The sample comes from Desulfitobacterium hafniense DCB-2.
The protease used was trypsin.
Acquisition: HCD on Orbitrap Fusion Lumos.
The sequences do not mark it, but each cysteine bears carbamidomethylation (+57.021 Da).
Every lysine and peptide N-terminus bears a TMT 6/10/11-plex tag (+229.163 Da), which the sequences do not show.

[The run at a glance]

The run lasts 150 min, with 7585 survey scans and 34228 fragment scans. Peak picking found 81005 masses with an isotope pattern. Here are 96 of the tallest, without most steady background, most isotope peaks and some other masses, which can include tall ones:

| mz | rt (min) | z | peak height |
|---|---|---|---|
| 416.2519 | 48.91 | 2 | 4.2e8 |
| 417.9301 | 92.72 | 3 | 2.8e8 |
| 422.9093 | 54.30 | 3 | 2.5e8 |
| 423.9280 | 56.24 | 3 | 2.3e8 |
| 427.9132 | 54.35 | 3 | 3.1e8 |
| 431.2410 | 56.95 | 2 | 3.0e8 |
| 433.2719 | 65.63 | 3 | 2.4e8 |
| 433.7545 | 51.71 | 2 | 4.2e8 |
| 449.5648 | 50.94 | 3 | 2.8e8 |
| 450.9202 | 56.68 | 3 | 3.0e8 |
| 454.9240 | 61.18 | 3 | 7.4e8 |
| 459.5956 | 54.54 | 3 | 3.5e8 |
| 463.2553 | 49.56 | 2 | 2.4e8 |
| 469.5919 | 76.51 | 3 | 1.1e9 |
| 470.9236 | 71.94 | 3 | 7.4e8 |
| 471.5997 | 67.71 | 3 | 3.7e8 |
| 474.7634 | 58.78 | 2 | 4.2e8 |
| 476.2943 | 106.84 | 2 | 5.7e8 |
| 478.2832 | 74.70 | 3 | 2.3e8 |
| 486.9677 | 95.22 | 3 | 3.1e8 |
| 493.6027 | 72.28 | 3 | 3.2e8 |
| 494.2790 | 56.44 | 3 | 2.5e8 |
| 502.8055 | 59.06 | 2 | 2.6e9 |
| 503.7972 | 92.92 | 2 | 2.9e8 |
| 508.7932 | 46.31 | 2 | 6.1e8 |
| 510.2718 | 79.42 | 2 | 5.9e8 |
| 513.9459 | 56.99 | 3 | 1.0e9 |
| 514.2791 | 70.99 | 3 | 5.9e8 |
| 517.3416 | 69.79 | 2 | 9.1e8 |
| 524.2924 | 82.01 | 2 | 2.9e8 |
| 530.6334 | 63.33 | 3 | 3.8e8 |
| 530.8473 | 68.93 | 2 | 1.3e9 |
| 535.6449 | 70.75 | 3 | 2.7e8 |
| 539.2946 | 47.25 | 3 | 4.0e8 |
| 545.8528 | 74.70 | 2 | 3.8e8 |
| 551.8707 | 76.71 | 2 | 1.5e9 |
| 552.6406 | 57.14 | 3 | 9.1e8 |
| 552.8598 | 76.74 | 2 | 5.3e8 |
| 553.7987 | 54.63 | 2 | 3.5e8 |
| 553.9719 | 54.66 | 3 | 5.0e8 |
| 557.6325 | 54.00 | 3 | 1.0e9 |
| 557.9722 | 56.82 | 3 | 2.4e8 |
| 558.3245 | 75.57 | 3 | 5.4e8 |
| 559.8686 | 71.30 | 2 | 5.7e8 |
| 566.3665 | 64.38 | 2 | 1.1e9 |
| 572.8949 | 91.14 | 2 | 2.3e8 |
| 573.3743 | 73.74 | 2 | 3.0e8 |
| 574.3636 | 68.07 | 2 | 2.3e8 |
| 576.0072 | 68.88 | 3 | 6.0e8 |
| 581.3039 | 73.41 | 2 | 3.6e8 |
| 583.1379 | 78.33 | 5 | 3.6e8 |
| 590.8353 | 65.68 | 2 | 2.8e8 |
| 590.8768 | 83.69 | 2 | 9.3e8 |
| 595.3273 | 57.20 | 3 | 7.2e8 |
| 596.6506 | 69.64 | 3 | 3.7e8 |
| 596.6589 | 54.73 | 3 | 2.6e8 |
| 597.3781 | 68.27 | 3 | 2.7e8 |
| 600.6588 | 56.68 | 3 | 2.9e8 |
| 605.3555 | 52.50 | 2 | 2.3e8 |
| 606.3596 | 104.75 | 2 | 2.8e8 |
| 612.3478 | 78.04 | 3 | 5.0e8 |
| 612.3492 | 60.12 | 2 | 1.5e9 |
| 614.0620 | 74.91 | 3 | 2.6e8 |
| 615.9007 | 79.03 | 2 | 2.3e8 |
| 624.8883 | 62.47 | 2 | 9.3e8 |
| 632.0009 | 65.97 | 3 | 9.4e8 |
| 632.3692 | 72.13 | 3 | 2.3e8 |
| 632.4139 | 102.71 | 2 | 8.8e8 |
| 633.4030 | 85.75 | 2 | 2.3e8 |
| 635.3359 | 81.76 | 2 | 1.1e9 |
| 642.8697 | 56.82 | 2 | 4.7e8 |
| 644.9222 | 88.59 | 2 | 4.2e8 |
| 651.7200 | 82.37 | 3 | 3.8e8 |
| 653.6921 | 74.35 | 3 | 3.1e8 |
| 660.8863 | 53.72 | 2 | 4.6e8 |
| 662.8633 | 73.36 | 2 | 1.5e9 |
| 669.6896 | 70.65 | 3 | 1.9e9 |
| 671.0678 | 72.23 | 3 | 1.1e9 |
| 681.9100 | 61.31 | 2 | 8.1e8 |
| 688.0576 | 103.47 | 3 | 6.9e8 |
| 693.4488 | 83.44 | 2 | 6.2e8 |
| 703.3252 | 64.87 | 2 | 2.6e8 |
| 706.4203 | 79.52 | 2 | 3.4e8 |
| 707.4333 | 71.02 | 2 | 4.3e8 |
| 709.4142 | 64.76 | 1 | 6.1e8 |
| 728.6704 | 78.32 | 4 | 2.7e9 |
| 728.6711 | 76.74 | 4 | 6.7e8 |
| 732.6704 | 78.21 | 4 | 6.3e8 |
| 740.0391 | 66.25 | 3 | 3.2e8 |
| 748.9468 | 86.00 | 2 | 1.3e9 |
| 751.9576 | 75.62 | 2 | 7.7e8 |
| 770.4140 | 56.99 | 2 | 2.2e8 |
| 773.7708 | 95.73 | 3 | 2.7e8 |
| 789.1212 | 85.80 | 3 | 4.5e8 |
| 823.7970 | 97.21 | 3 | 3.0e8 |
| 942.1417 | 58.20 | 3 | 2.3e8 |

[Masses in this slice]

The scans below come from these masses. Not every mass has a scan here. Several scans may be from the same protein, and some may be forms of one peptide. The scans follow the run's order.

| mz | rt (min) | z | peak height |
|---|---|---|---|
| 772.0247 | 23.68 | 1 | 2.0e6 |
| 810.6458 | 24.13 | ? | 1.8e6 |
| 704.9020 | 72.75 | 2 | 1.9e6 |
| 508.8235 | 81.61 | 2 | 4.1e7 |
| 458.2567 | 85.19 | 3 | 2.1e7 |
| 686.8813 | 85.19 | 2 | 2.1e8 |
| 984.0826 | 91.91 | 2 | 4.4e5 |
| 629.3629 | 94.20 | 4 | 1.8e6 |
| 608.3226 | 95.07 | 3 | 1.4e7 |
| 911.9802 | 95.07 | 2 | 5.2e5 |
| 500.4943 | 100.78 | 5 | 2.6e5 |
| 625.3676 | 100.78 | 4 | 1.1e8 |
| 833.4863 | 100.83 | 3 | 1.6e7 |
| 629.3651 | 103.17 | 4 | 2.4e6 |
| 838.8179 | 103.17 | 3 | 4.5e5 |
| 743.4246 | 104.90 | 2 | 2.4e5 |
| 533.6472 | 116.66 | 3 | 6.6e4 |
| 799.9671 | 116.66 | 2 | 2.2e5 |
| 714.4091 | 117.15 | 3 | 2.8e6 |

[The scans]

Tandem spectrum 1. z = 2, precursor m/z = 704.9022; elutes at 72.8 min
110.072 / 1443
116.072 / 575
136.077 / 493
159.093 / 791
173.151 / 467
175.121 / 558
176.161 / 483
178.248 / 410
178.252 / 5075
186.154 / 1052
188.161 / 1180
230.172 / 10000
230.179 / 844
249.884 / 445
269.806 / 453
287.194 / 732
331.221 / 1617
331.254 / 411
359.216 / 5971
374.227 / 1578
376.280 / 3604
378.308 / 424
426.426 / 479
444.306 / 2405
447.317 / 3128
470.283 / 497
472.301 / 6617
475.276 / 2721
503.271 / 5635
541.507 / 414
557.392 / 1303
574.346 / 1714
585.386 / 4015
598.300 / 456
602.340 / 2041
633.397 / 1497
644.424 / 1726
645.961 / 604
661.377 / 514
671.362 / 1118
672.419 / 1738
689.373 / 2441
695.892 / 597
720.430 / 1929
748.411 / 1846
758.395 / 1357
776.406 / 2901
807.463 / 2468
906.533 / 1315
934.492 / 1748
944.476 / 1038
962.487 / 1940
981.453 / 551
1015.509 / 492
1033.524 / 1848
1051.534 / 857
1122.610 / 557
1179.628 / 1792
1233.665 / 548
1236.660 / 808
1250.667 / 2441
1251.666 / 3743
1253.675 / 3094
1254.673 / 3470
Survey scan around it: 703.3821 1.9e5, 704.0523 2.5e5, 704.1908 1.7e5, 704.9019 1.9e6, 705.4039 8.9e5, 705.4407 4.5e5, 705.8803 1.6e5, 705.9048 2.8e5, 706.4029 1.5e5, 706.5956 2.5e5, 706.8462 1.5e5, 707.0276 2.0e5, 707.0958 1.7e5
Best hit: GSEVSSWAK
Confidence in the match: 99%
Protein: Cysteine-rich domain-containing protein (Dhaf_2911, B8FYL1)
Fragment matches: imm W 159.093 | intact tag 230.172 | b1 287.194 | b2 374.227 | y1 376.280 | y2 447.317 | a3 475.276 | b3 503.271 | a4 574.346 | b4 602.340 | y3 633.397 | a5 661.377 | b5-18 671.362 | b5 689.373 | precursor-18^2 695.892 | y4 720.430 | a6 748.411 | b6-18 758.395 | b6 776.406 | y5 807.463 | y6 906.533 | a7 934.492 | b7-18 944.476 | b7 962.487 | b8-18 1015.509 | b8 1033.524 | y8 1122.610

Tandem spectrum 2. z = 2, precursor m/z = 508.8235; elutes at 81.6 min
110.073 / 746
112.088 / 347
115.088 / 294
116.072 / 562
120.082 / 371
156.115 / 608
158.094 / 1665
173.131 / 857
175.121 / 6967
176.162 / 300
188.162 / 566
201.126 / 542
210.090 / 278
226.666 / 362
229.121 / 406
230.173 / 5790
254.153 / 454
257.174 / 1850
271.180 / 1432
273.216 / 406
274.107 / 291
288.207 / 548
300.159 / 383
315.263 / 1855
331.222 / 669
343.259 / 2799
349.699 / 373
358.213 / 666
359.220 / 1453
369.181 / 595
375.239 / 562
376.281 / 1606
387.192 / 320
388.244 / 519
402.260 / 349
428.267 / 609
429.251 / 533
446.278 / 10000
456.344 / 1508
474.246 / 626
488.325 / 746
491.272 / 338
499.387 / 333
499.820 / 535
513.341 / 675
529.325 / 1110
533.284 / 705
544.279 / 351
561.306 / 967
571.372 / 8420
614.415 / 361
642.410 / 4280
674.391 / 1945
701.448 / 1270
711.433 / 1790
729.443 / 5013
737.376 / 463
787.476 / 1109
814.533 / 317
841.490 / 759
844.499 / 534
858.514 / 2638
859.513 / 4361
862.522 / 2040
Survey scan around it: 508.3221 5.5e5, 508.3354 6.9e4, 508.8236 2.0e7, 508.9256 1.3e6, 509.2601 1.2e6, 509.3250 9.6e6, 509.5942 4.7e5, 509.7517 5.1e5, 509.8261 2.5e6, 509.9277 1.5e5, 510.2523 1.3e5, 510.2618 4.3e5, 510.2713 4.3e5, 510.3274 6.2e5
Best hit: LLDASIR
Confidence in the match: 80%
Not ruled out: ILDASIR [15%]
Protein: Nicotinate-nucleotide--dimethylbenzimidazole phosphoribosyltransferase (cobT, B8G2F3)
Fragment matches, assuming the first: imm R-17 112.088 | y1-17 158.094 | int. SI-28 173.131 | y1 175.121 | int. SI 201.126 | int. LD 229.121 | intact tag 230.173 | y2-17 271.180 | int. DAS 274.107 | y2 288.207 | int. LDA 300.159 | a1 315.263 | b1 343.259 | y3-17 358.213 | y3 375.239 | int. LDAS 387.192 | y4-18 428.267 | y4-17 429.251 | y4 446.278 | b2 456.344 | precursor-18^2 499.820 | y5-17 544.279 | y5 561.306 | b3 571.372 | a4 614.415 | b4 642.410 | y6 674.391 | a5 701.448 | b5-18 711.433 | b5 729.443

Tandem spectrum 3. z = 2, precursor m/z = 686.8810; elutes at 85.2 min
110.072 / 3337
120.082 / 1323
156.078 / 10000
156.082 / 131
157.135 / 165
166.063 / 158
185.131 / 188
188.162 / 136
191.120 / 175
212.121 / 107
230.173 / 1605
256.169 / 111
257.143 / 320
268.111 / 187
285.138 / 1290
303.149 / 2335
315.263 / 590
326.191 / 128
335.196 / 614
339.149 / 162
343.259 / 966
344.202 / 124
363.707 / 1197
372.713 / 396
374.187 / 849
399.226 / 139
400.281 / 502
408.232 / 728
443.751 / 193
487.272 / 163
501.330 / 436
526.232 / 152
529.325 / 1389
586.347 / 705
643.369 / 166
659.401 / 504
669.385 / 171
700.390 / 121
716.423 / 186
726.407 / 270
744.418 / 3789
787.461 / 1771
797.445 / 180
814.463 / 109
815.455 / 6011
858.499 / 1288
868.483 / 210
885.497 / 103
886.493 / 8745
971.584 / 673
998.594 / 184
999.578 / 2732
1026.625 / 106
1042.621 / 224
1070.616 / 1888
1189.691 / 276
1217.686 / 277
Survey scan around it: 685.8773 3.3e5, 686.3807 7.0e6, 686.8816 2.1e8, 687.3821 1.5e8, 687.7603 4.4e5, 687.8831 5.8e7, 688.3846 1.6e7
Best hit: LGEGTGAAIAFH
Confidence in the match: 99%
Protein: Nicotinate-nucleotide--dimethylbenzimidazole phosphoribosyltransferase (cobT, B8G2F3)
Fragment matches: imm H 110.072 | imm F 120.082 | y1 156.078 | int. AI-28 157.135 | int. AI 185.131 | intact tag 230.173 | int. AAI 256.169 | y2-18 285.138 | y2 303.149 | a1 315.263 | b1 343.259 | y3 374.187 | b2 400.281 | y4 487.272 | a3 501.330 | b3 529.325 | b4 586.347 | b5-18 669.385 | a6 716.423 | b6-18 726.407 | b6 744.418 | a7 787.461 | b7-18 797.445 | b7 815.455 | a8 858.499 | b8-18 868.483 | b8 886.493 | a9 971.584 | b9 999.578 | a10 1042.621 | b10 1070.616 | a11 1189.691 | b11 1217.686

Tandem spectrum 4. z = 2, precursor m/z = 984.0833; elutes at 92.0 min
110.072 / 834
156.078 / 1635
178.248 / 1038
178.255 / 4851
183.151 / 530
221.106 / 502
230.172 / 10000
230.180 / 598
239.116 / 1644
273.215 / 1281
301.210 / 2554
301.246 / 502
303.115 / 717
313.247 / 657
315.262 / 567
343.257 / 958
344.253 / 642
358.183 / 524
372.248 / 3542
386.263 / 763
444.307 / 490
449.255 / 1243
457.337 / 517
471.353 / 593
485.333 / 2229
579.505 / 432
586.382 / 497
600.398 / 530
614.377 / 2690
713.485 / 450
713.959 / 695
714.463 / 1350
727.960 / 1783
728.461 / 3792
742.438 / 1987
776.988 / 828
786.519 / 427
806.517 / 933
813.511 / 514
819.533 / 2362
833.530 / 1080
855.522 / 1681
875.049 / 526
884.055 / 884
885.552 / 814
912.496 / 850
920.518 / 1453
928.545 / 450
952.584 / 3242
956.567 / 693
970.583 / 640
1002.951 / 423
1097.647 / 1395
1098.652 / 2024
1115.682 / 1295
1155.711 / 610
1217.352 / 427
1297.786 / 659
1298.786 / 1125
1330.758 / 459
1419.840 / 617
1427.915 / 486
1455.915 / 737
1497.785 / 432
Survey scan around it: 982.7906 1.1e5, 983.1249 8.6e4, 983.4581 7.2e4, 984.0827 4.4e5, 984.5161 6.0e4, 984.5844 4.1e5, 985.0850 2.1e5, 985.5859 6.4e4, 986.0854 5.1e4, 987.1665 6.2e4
Best hit: AALEQLELKPIM(ox)H
Confidence in the match: 99%
Protein: Nicotinate-nucleotide--dimethylbenzimidazole phosphoribosyltransferase (cobT, B8G2F3)
Fragment matches: imm H 110.072 | y1 156.078 | intact tag 230.172 | y2-64 239.116 | a1 273.215 | b1 301.210 | y2 303.115 | a2 344.253 | int. PIM(ox) 358.183 | b2 372.248 | y4-64 449.255 | a3 457.337 | b3 485.333 | a4 586.382 | int. ELK 600.398 | b4 614.377 | int. LELK 713.485 | b9^2 727.960 | b5 742.438 | y5-64 806.517 | b6 855.522 | b8 1097.647

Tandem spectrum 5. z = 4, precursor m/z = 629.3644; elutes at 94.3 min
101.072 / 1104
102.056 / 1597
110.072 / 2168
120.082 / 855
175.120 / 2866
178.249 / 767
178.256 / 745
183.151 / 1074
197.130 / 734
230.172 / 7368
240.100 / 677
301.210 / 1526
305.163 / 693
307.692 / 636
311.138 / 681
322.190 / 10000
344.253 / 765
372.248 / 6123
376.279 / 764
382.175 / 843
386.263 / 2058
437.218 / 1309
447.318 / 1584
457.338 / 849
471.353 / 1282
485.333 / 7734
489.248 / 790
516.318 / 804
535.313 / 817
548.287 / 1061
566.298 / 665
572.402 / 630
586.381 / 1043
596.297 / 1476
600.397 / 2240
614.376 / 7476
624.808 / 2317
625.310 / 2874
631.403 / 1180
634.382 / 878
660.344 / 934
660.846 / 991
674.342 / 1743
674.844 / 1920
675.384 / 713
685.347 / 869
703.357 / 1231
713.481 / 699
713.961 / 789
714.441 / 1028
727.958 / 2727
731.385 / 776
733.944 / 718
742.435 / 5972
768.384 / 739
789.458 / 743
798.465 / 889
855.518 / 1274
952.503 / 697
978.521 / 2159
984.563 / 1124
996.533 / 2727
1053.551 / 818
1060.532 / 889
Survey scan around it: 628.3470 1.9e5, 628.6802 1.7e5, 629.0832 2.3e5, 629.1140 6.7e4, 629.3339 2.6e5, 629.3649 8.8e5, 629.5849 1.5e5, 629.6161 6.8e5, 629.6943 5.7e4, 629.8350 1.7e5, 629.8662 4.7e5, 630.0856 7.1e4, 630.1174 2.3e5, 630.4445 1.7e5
Best hit: AALEQLELKPIM(ox)H(ox)LDFR
Confidence in the match: 40%
Not ruled out: none of these [60%]
Protein: Nicotinate-nucleotide--dimethylbenzimidazole phosphoribosyltransferase (cobT, B8G2F3), if the peptide is right
Fragment matches: imm Q 101.072 | imm E 102.056 | imm H 110.072 | imm F 120.082 | y1 175.120 | intact tag 230.172 | b1 301.210 | y2-17 305.163 | y2 322.190 | a2 344.253 | b2 372.248 | int. H(ox)LD 382.175 | y3 437.218 | a3 457.338 | int. LK 471.353 | b3 485.333 | a4 586.381 | int. ELK 600.397 | b4 614.376 | y5-18 685.347 | y5 703.357 | int. LELK 713.481 | a5 714.441 | b9^2 727.958 | b5 742.435 | b6 855.518 | b7 984.563 | y8-64 996.533 | y8 1060.532

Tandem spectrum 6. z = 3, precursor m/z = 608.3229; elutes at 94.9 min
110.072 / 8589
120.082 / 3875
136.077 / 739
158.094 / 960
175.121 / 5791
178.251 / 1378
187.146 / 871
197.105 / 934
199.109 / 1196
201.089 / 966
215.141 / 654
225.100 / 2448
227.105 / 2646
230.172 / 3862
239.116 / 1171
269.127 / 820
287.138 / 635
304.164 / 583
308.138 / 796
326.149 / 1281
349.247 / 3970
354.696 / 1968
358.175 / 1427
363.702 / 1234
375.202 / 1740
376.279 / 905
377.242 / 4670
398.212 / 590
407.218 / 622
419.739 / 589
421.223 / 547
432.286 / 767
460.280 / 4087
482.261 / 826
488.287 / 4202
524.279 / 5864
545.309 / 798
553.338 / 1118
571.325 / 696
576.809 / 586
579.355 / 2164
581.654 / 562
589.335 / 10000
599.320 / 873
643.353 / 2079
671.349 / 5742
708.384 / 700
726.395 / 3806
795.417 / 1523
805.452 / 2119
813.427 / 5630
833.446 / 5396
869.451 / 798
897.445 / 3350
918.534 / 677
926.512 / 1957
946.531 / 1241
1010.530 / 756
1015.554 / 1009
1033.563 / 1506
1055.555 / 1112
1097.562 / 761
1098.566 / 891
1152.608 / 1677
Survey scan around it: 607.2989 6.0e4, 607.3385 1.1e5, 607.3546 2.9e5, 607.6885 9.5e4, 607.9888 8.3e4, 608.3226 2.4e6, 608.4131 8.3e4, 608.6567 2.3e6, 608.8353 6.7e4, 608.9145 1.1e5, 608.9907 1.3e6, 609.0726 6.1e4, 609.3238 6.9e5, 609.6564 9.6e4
Best hit: FM(ox)FPELSHTIAER
Confidence in the match: 99%
Protein: Cysteine-rich domain-containing protein (Dhaf_2911, B8FYL1)
Fragment matches: imm H 110.072 | imm F 120.082 | y1-17 158.094 | y1 175.121 | int. TI-28 187.146 | int. SH-28 197.105 | int. PE-28 199.109 | int. AE 201.089 | int. TI 215.141 | int. SH 225.100 | int. PE 227.105 | intact tag 230.172 | int. HT 239.116 | y2-17 287.138 | y2 304.164 | int. SHT-18 308.138 | int. SHT 326.149 | a1 349.247 | y6-18^2 354.696 | y3-17 358.175 | y6^2 363.702 | y3 375.202 | b1 377.242 | y7-18^2 398.212 | y7^2 407.218 | b2-64 460.280 | y4 488.287 | b2 524.279 | y5-18 571.325 | y10^2 576.809 | y5 589.335 | a3 643.353 | b3 671.349 | y6-18 708.384 | y6 726.395 | y7-18 795.417 | y7 813.427 | b5-64 833.446 | a5 869.451 | b5 897.445 | y8 926.512 | b6-64 946.531 | b6 1010.530 | b7-64 1033.563 | y9 1055.555 | b7 1097.562 | b7 13C 1098.566 | y10 1152.608

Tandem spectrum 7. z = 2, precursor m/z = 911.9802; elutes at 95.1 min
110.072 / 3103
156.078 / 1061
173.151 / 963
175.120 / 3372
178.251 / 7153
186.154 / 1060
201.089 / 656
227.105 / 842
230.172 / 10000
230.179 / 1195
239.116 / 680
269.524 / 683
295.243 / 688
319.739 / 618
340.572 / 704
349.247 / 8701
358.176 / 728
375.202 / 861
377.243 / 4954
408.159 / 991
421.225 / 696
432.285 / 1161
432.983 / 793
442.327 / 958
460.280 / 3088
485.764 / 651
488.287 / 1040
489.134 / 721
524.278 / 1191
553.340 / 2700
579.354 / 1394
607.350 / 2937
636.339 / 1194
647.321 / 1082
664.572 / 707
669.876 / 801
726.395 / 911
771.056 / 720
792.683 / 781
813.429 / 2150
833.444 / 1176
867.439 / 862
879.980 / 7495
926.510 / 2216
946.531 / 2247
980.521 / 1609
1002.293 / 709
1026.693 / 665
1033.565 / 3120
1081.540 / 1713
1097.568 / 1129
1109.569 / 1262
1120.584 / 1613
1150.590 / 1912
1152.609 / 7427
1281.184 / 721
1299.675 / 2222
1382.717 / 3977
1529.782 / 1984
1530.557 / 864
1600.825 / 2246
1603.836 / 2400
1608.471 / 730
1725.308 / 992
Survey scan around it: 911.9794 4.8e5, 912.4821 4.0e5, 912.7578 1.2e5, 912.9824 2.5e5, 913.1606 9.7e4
The same neutral mass as scan 6, in a different charge state and at about the same time. The peaks in common include that scan's b7, y1, y3, y4, y6, y7, y8 and y10.
Best hit: FM(ox)FPELSHTIAER
Confidence in the match: 99%
Protein: Cysteine-rich domain-containing protein (Dhaf_2911, B8FYL1)
Fragment matches: imm H 110.072 | y1 175.120 | intact tag 230.172 | a1 349.247 | y3-17 358.176 | y3 375.202 | b1 377.243 | b2-64 460.280 | y4 488.287 | b2 524.278 | b3-64 607.350 | y6 726.395 | y7 813.429 | b5-64 833.444 | precursor-64^2 879.980 | y8 926.510 | b6-64 946.531 | b7-64 1033.565 | b7 1097.568 | y10 1152.609 | y11 1299.675 | y12-64 1382.717

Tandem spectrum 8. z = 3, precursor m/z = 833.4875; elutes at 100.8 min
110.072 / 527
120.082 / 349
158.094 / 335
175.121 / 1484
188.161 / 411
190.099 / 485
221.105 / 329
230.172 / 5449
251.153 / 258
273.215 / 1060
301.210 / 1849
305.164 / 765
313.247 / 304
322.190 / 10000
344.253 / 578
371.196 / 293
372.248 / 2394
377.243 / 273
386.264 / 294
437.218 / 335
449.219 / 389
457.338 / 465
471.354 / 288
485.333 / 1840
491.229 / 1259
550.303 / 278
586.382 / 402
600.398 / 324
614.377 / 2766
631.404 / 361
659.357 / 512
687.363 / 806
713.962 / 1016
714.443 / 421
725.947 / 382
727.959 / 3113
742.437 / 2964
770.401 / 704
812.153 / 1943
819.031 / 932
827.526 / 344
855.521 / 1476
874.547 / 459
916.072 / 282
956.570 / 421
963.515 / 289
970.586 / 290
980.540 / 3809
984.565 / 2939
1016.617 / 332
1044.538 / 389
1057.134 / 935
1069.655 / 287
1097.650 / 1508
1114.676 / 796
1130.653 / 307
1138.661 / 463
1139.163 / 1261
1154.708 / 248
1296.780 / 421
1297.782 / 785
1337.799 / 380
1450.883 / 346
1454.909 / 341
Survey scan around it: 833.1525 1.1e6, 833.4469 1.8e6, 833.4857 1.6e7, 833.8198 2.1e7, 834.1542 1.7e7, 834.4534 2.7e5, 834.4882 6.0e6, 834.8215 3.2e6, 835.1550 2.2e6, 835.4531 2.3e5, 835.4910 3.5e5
Against scan 4, this peptide measures about 531.29 Da heavier. Recurring here: scan 4's b1, b2, b3, b4, b5, b6, b8 and b9^2. Moved by the same mass: scan 4's y1 to 687.363 (y5 here).
Best hit: AALEQLELKPIM(ox)HLDFR
Confidence in the match: 99%
Protein: Nicotinate-nucleotide--dimethylbenzimidazole phosphoribosyltransferase (cobT, B8G2F3)
Fragment matches: imm H 110.072 | imm F 120.082 | y1-17 158.094 | y1 175.121 | intact tag 230.172 | int. HL 251.153 | a1 273.215 | b1 301.210 | y2-17 305.164 | y2 322.190 | a2 344.253 | int. LEQ 371.196 | b2 372.248 | y3 437.218 | a3 457.338 | int. LK 471.354 | b3 485.333 | y4 550.303 | a4 586.382 | int. ELK 600.398 | b4 614.377 | y5 687.363 | a5 714.443 | b9^2 727.959 | b5 742.437 | y6-64 770.401 | precursor-64^3 812.153 | a6 827.526 | b6 855.521 | a7 956.570 | y8-64 980.540 | b7 984.565 | y8 1044.538 | a8 1069.655 | b8 1097.650 | y9-64 1337.799 | y10-64 1450.883 | b9 1454.909

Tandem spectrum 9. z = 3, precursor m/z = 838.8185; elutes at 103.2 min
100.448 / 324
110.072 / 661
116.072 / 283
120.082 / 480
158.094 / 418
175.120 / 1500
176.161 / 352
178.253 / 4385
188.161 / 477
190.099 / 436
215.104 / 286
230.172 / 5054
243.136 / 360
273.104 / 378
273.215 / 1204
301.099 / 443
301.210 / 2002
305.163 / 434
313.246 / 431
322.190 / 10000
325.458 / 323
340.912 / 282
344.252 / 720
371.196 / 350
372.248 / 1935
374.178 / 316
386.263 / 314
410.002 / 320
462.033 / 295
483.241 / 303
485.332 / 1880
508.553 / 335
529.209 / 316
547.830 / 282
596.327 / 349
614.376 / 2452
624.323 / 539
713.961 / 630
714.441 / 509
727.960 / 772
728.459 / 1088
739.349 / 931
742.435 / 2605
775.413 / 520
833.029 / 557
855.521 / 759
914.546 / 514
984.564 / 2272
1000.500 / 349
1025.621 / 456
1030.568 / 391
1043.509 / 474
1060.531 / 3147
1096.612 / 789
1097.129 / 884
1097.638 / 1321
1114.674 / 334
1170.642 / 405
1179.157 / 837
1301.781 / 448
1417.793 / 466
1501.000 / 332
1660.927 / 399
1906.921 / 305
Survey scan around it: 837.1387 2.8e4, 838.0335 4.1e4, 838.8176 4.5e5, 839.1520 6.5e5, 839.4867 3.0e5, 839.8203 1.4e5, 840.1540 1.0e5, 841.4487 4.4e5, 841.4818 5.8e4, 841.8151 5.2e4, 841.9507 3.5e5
Against scan 8, the neutral mass is about 15.99 Da heavier. Shared peaks include scan 8's b3, b4, b5, b6, b7, b9^2, y1 and y2. Shifted by that mass: scan 8's y8 to 1060.531.
Best hit: AALEQLELKPIM(diox)HLDFR
Confidence in the match: 90%
Protein: Nicotinate-nucleotide--dimethylbenzimidazole phosphoribosyltransferase (cobT, B8G2F3)
Fragment matches: imm H 110.072 | imm F 120.082 | y1-17 158.094 | y1 175.120 | intact tag 230.172 | int. LE 243.136 | int. M(diox)H-28 273.104 | a1 273.215 | int. M(diox)H 301.099 | b1 301.210 | y2-17 305.163 | y2 322.190 | a2 344.252 | int. LEQ 371.196 | b2 372.248 | int. PIM(diox) 374.178 | b3 485.332 | int. M(diox)HLD 529.209 | b4 614.376 | int. PIM(diox)HL 624.323 | a5 714.441 | b9^2 727.960 | b9^2 13C 728.459 | int. PIM(diox)HLD 739.349 | b5 742.435 | b11^2 833.029 | b6 855.521 | b12^2 914.546 | b7 984.564 | y8-17 1043.509 | y8 1060.531 | b15^2 1097.129 | b15^2 13C 1097.638 | y9 1417.793

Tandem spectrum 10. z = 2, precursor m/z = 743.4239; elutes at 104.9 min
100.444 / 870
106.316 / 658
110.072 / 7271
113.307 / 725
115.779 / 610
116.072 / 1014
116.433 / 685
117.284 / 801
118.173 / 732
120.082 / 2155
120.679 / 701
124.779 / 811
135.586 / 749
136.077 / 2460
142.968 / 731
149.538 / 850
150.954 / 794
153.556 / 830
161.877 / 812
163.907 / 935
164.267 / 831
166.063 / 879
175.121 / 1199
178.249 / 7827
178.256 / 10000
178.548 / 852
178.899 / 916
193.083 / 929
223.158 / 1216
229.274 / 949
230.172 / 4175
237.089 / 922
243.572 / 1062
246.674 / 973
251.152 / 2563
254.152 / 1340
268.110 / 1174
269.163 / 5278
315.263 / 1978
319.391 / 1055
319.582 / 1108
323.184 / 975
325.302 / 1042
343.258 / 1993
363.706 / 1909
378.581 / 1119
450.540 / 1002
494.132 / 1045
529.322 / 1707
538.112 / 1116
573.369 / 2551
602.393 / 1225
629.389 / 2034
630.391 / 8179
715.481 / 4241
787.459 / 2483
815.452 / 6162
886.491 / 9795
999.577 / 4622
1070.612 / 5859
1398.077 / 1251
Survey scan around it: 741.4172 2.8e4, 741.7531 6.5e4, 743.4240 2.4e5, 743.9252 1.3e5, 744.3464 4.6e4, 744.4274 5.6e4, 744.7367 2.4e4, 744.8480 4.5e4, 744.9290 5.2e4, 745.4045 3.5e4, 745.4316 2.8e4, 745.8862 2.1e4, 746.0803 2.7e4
Relative to scan 3, this peptide measures about 113.09 Da heavier. The peaks in common include that scan's b1, b3, b7, b8, b9 and b10. Moved by the same mass: that scan's y1 to 269.163 (y2 here).
Best hit: LGEGTGAAIAFHL
Confidence in the match: 99%
Protein: Nicotinate-nucleotide--dimethylbenzimidazole phosphoribosyltransferase (cobT, B8G2F3)
Fragment matches: imm H 110.072 | imm F 120.082 | intact tag 230.172 | y2-18 251.152 | y2 269.163 | a1 315.263 | b1 343.258 | b3 529.322 | a7 787.459 | b7 815.452 | b8 886.491 | b9 999.577 | b10 1070.612

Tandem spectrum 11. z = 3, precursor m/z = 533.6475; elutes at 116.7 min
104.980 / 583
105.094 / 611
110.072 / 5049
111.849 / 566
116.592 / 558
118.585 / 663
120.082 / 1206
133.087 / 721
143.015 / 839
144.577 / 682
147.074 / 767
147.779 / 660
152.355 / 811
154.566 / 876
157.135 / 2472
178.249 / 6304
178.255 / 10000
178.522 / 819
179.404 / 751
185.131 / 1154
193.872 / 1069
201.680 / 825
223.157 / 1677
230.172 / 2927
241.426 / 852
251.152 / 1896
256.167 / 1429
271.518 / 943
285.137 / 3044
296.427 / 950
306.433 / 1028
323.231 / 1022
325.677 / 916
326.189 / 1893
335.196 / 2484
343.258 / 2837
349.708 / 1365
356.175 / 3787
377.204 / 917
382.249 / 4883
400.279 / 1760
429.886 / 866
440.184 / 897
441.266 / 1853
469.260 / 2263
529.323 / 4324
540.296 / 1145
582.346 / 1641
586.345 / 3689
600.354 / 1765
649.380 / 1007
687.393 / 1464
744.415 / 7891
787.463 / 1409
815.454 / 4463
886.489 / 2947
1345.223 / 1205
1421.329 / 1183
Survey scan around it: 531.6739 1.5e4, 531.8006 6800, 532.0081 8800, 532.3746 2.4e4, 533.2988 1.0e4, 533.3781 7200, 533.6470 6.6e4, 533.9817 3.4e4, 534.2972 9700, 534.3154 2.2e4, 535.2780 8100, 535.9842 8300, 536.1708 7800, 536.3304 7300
Compared with scan 10, the neutral mass is about 113.09 Da heavier. Recurring here: scan 10's b1, b3, b7 and b8. Moved by the same mass: that scan's y2 to 382.249 (y3 here).
Best hit: LGEGTGAAIAFHLL
Confidence in the match: 99%
Protein: Nicotinate-nucleotide--dimethylbenzimidazole phosphoribosyltransferase (cobT, B8G2F3)
Fragment matches: imm H 110.072 | imm F 120.082 | intact tag 230.172 | int. AAI 256.167 | b1 343.258 | int. AFH 356.175 | y3 382.249 | b2 400.279 | int. IAFH 469.260 | b3 529.323 | b4 586.345 | y5 600.354 | b5 687.393 | b6 744.415 | a7 787.463 | b7 815.454 | b8 886.489

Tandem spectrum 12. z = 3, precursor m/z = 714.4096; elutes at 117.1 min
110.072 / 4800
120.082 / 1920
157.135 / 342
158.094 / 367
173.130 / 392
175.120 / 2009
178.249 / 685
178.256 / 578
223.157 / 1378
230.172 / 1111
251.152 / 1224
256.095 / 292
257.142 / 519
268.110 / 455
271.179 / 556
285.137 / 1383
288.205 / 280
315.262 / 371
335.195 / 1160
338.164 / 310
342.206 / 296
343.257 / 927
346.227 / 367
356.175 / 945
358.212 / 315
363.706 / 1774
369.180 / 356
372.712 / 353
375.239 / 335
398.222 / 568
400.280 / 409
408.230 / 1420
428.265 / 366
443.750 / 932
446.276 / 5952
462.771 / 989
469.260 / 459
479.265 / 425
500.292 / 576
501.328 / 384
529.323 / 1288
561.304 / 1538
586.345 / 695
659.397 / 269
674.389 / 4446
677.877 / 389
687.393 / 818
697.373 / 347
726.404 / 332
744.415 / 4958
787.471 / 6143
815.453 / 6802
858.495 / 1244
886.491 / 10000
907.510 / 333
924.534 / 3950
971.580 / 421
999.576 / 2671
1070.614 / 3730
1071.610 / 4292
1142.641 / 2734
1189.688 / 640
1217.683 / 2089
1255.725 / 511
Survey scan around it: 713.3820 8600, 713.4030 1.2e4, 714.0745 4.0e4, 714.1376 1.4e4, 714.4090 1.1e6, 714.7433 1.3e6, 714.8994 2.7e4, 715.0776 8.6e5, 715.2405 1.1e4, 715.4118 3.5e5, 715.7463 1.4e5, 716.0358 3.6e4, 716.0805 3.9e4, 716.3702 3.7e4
Against scan 11, the neutral mass is about 542.29 Da heavier. Recurring here: that scan's b1, b2, b3, b4, b5, b6, b7 and b8. Shifted by that mass: that scan's y3 to 924.534 (y8 here), y5 to 1142.641 (y10 here).
Best hit: LGEGTGAAIAFHLLDASIR
Confidence in the match: 99%
Protein: Nicotinate-nucleotide--dimethylbenzimidazole phosphoribosyltransferase (cobT, B8G2F3)
Fragment matches: imm H 110.072 | imm F 120.082 | y1-17 158.094 | y1 175.120 | int. HL-28 223.157 | intact tag 230.172 | int. HL 251.152 | int. FH-28 257.142 | y2-17 271.179 | int. FH 285.137 | y2 288.205 | a1 315.262 | int. LLD 342.206 | b1 343.257 | int. AFH 356.175 | y3-17 358.212 | y3 375.239 | int. FHL 398.222 | b2 400.280 | y4-18 428.265 | y4 446.276 | y8^2 462.771 | int. IAFH 469.260 | int. HLLD 479.265 | a3 501.328 | b3 529.323 | y5 561.304 | b4 586.345 | a5 659.397 | y6 674.389 | b12^2 677.877 | b5 687.393 | b6-18 726.404 | b6 744.415 | y7 787.471 | b7 815.453 | a8 858.495 | b8 886.491 | y8-17 907.510 | y8 924.534 | a9 971.580 | b9 999.576 | b10 1070.614 | y9 1071.610 | y10 1142.641 | a11 1189.688 | b11 1217.683 | y11 1255.725

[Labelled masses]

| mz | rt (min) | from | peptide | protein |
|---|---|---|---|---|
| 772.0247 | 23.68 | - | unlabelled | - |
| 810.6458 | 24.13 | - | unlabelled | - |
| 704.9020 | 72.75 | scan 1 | GSEVSSWAK | Cysteine-rich domain-containing protein (B8FYL1) |
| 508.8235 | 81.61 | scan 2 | LLDASIR (I or L uncertain) | cobT |
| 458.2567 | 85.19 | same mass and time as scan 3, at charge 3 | LGEGTGAAIAFH | cobT |
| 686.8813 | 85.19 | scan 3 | LGEGTGAAIAFH | cobT |
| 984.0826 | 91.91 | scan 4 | AALEQLELKPIM(ox)H | cobT |
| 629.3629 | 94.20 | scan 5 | AALEQLELKPIM(ox)H(ox)LDFR (only a guess) | cobT, if the peptide is right |
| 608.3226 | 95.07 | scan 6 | FM(ox)FPELSHTIAER | Cysteine-rich domain-containing protein (B8FYL1) |
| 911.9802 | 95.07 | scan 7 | FM(ox)FPELSHTIAER | Cysteine-rich domain-containing protein (B8FYL1) |
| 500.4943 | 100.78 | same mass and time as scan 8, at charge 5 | AALEQLELKPIM(ox)HLDFR | cobT |
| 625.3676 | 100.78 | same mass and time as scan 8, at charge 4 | AALEQLELKPIM(ox)HLDFR | cobT |
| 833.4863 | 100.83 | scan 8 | AALEQLELKPIM(ox)HLDFR | cobT |
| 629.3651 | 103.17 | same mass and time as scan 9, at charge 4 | AALEQLELKPIM(diox)HLDFR | cobT |
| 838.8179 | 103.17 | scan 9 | AALEQLELKPIM(diox)HLDFR | cobT |
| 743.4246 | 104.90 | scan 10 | LGEGTGAAIAFHL | cobT |
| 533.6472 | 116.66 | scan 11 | LGEGTGAAIAFHLL | cobT |
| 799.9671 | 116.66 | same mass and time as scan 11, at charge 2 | LGEGTGAAIAFHLL | cobT |
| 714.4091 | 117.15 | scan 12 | LGEGTGAAIAFHLLDASIR | cobT |

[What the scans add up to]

- Scans 1, 6 and 7: 2 peptides of Cysteine-rich domain-containing protein (Dhaf_2911, B8FYL1). These scans cover residues 40-48 and 278-290 of its 339 residues.
- Scans 2, 3, 4, 8, 9, 10, 11 and 12: 7 peptides of Nicotinate-nucleotide--dimethylbenzimidazole phosphoribosyltransferase (cobT, B8G2F3). These scans cover residues 316-351 of its 368 residues. Scan 5 may belong here too.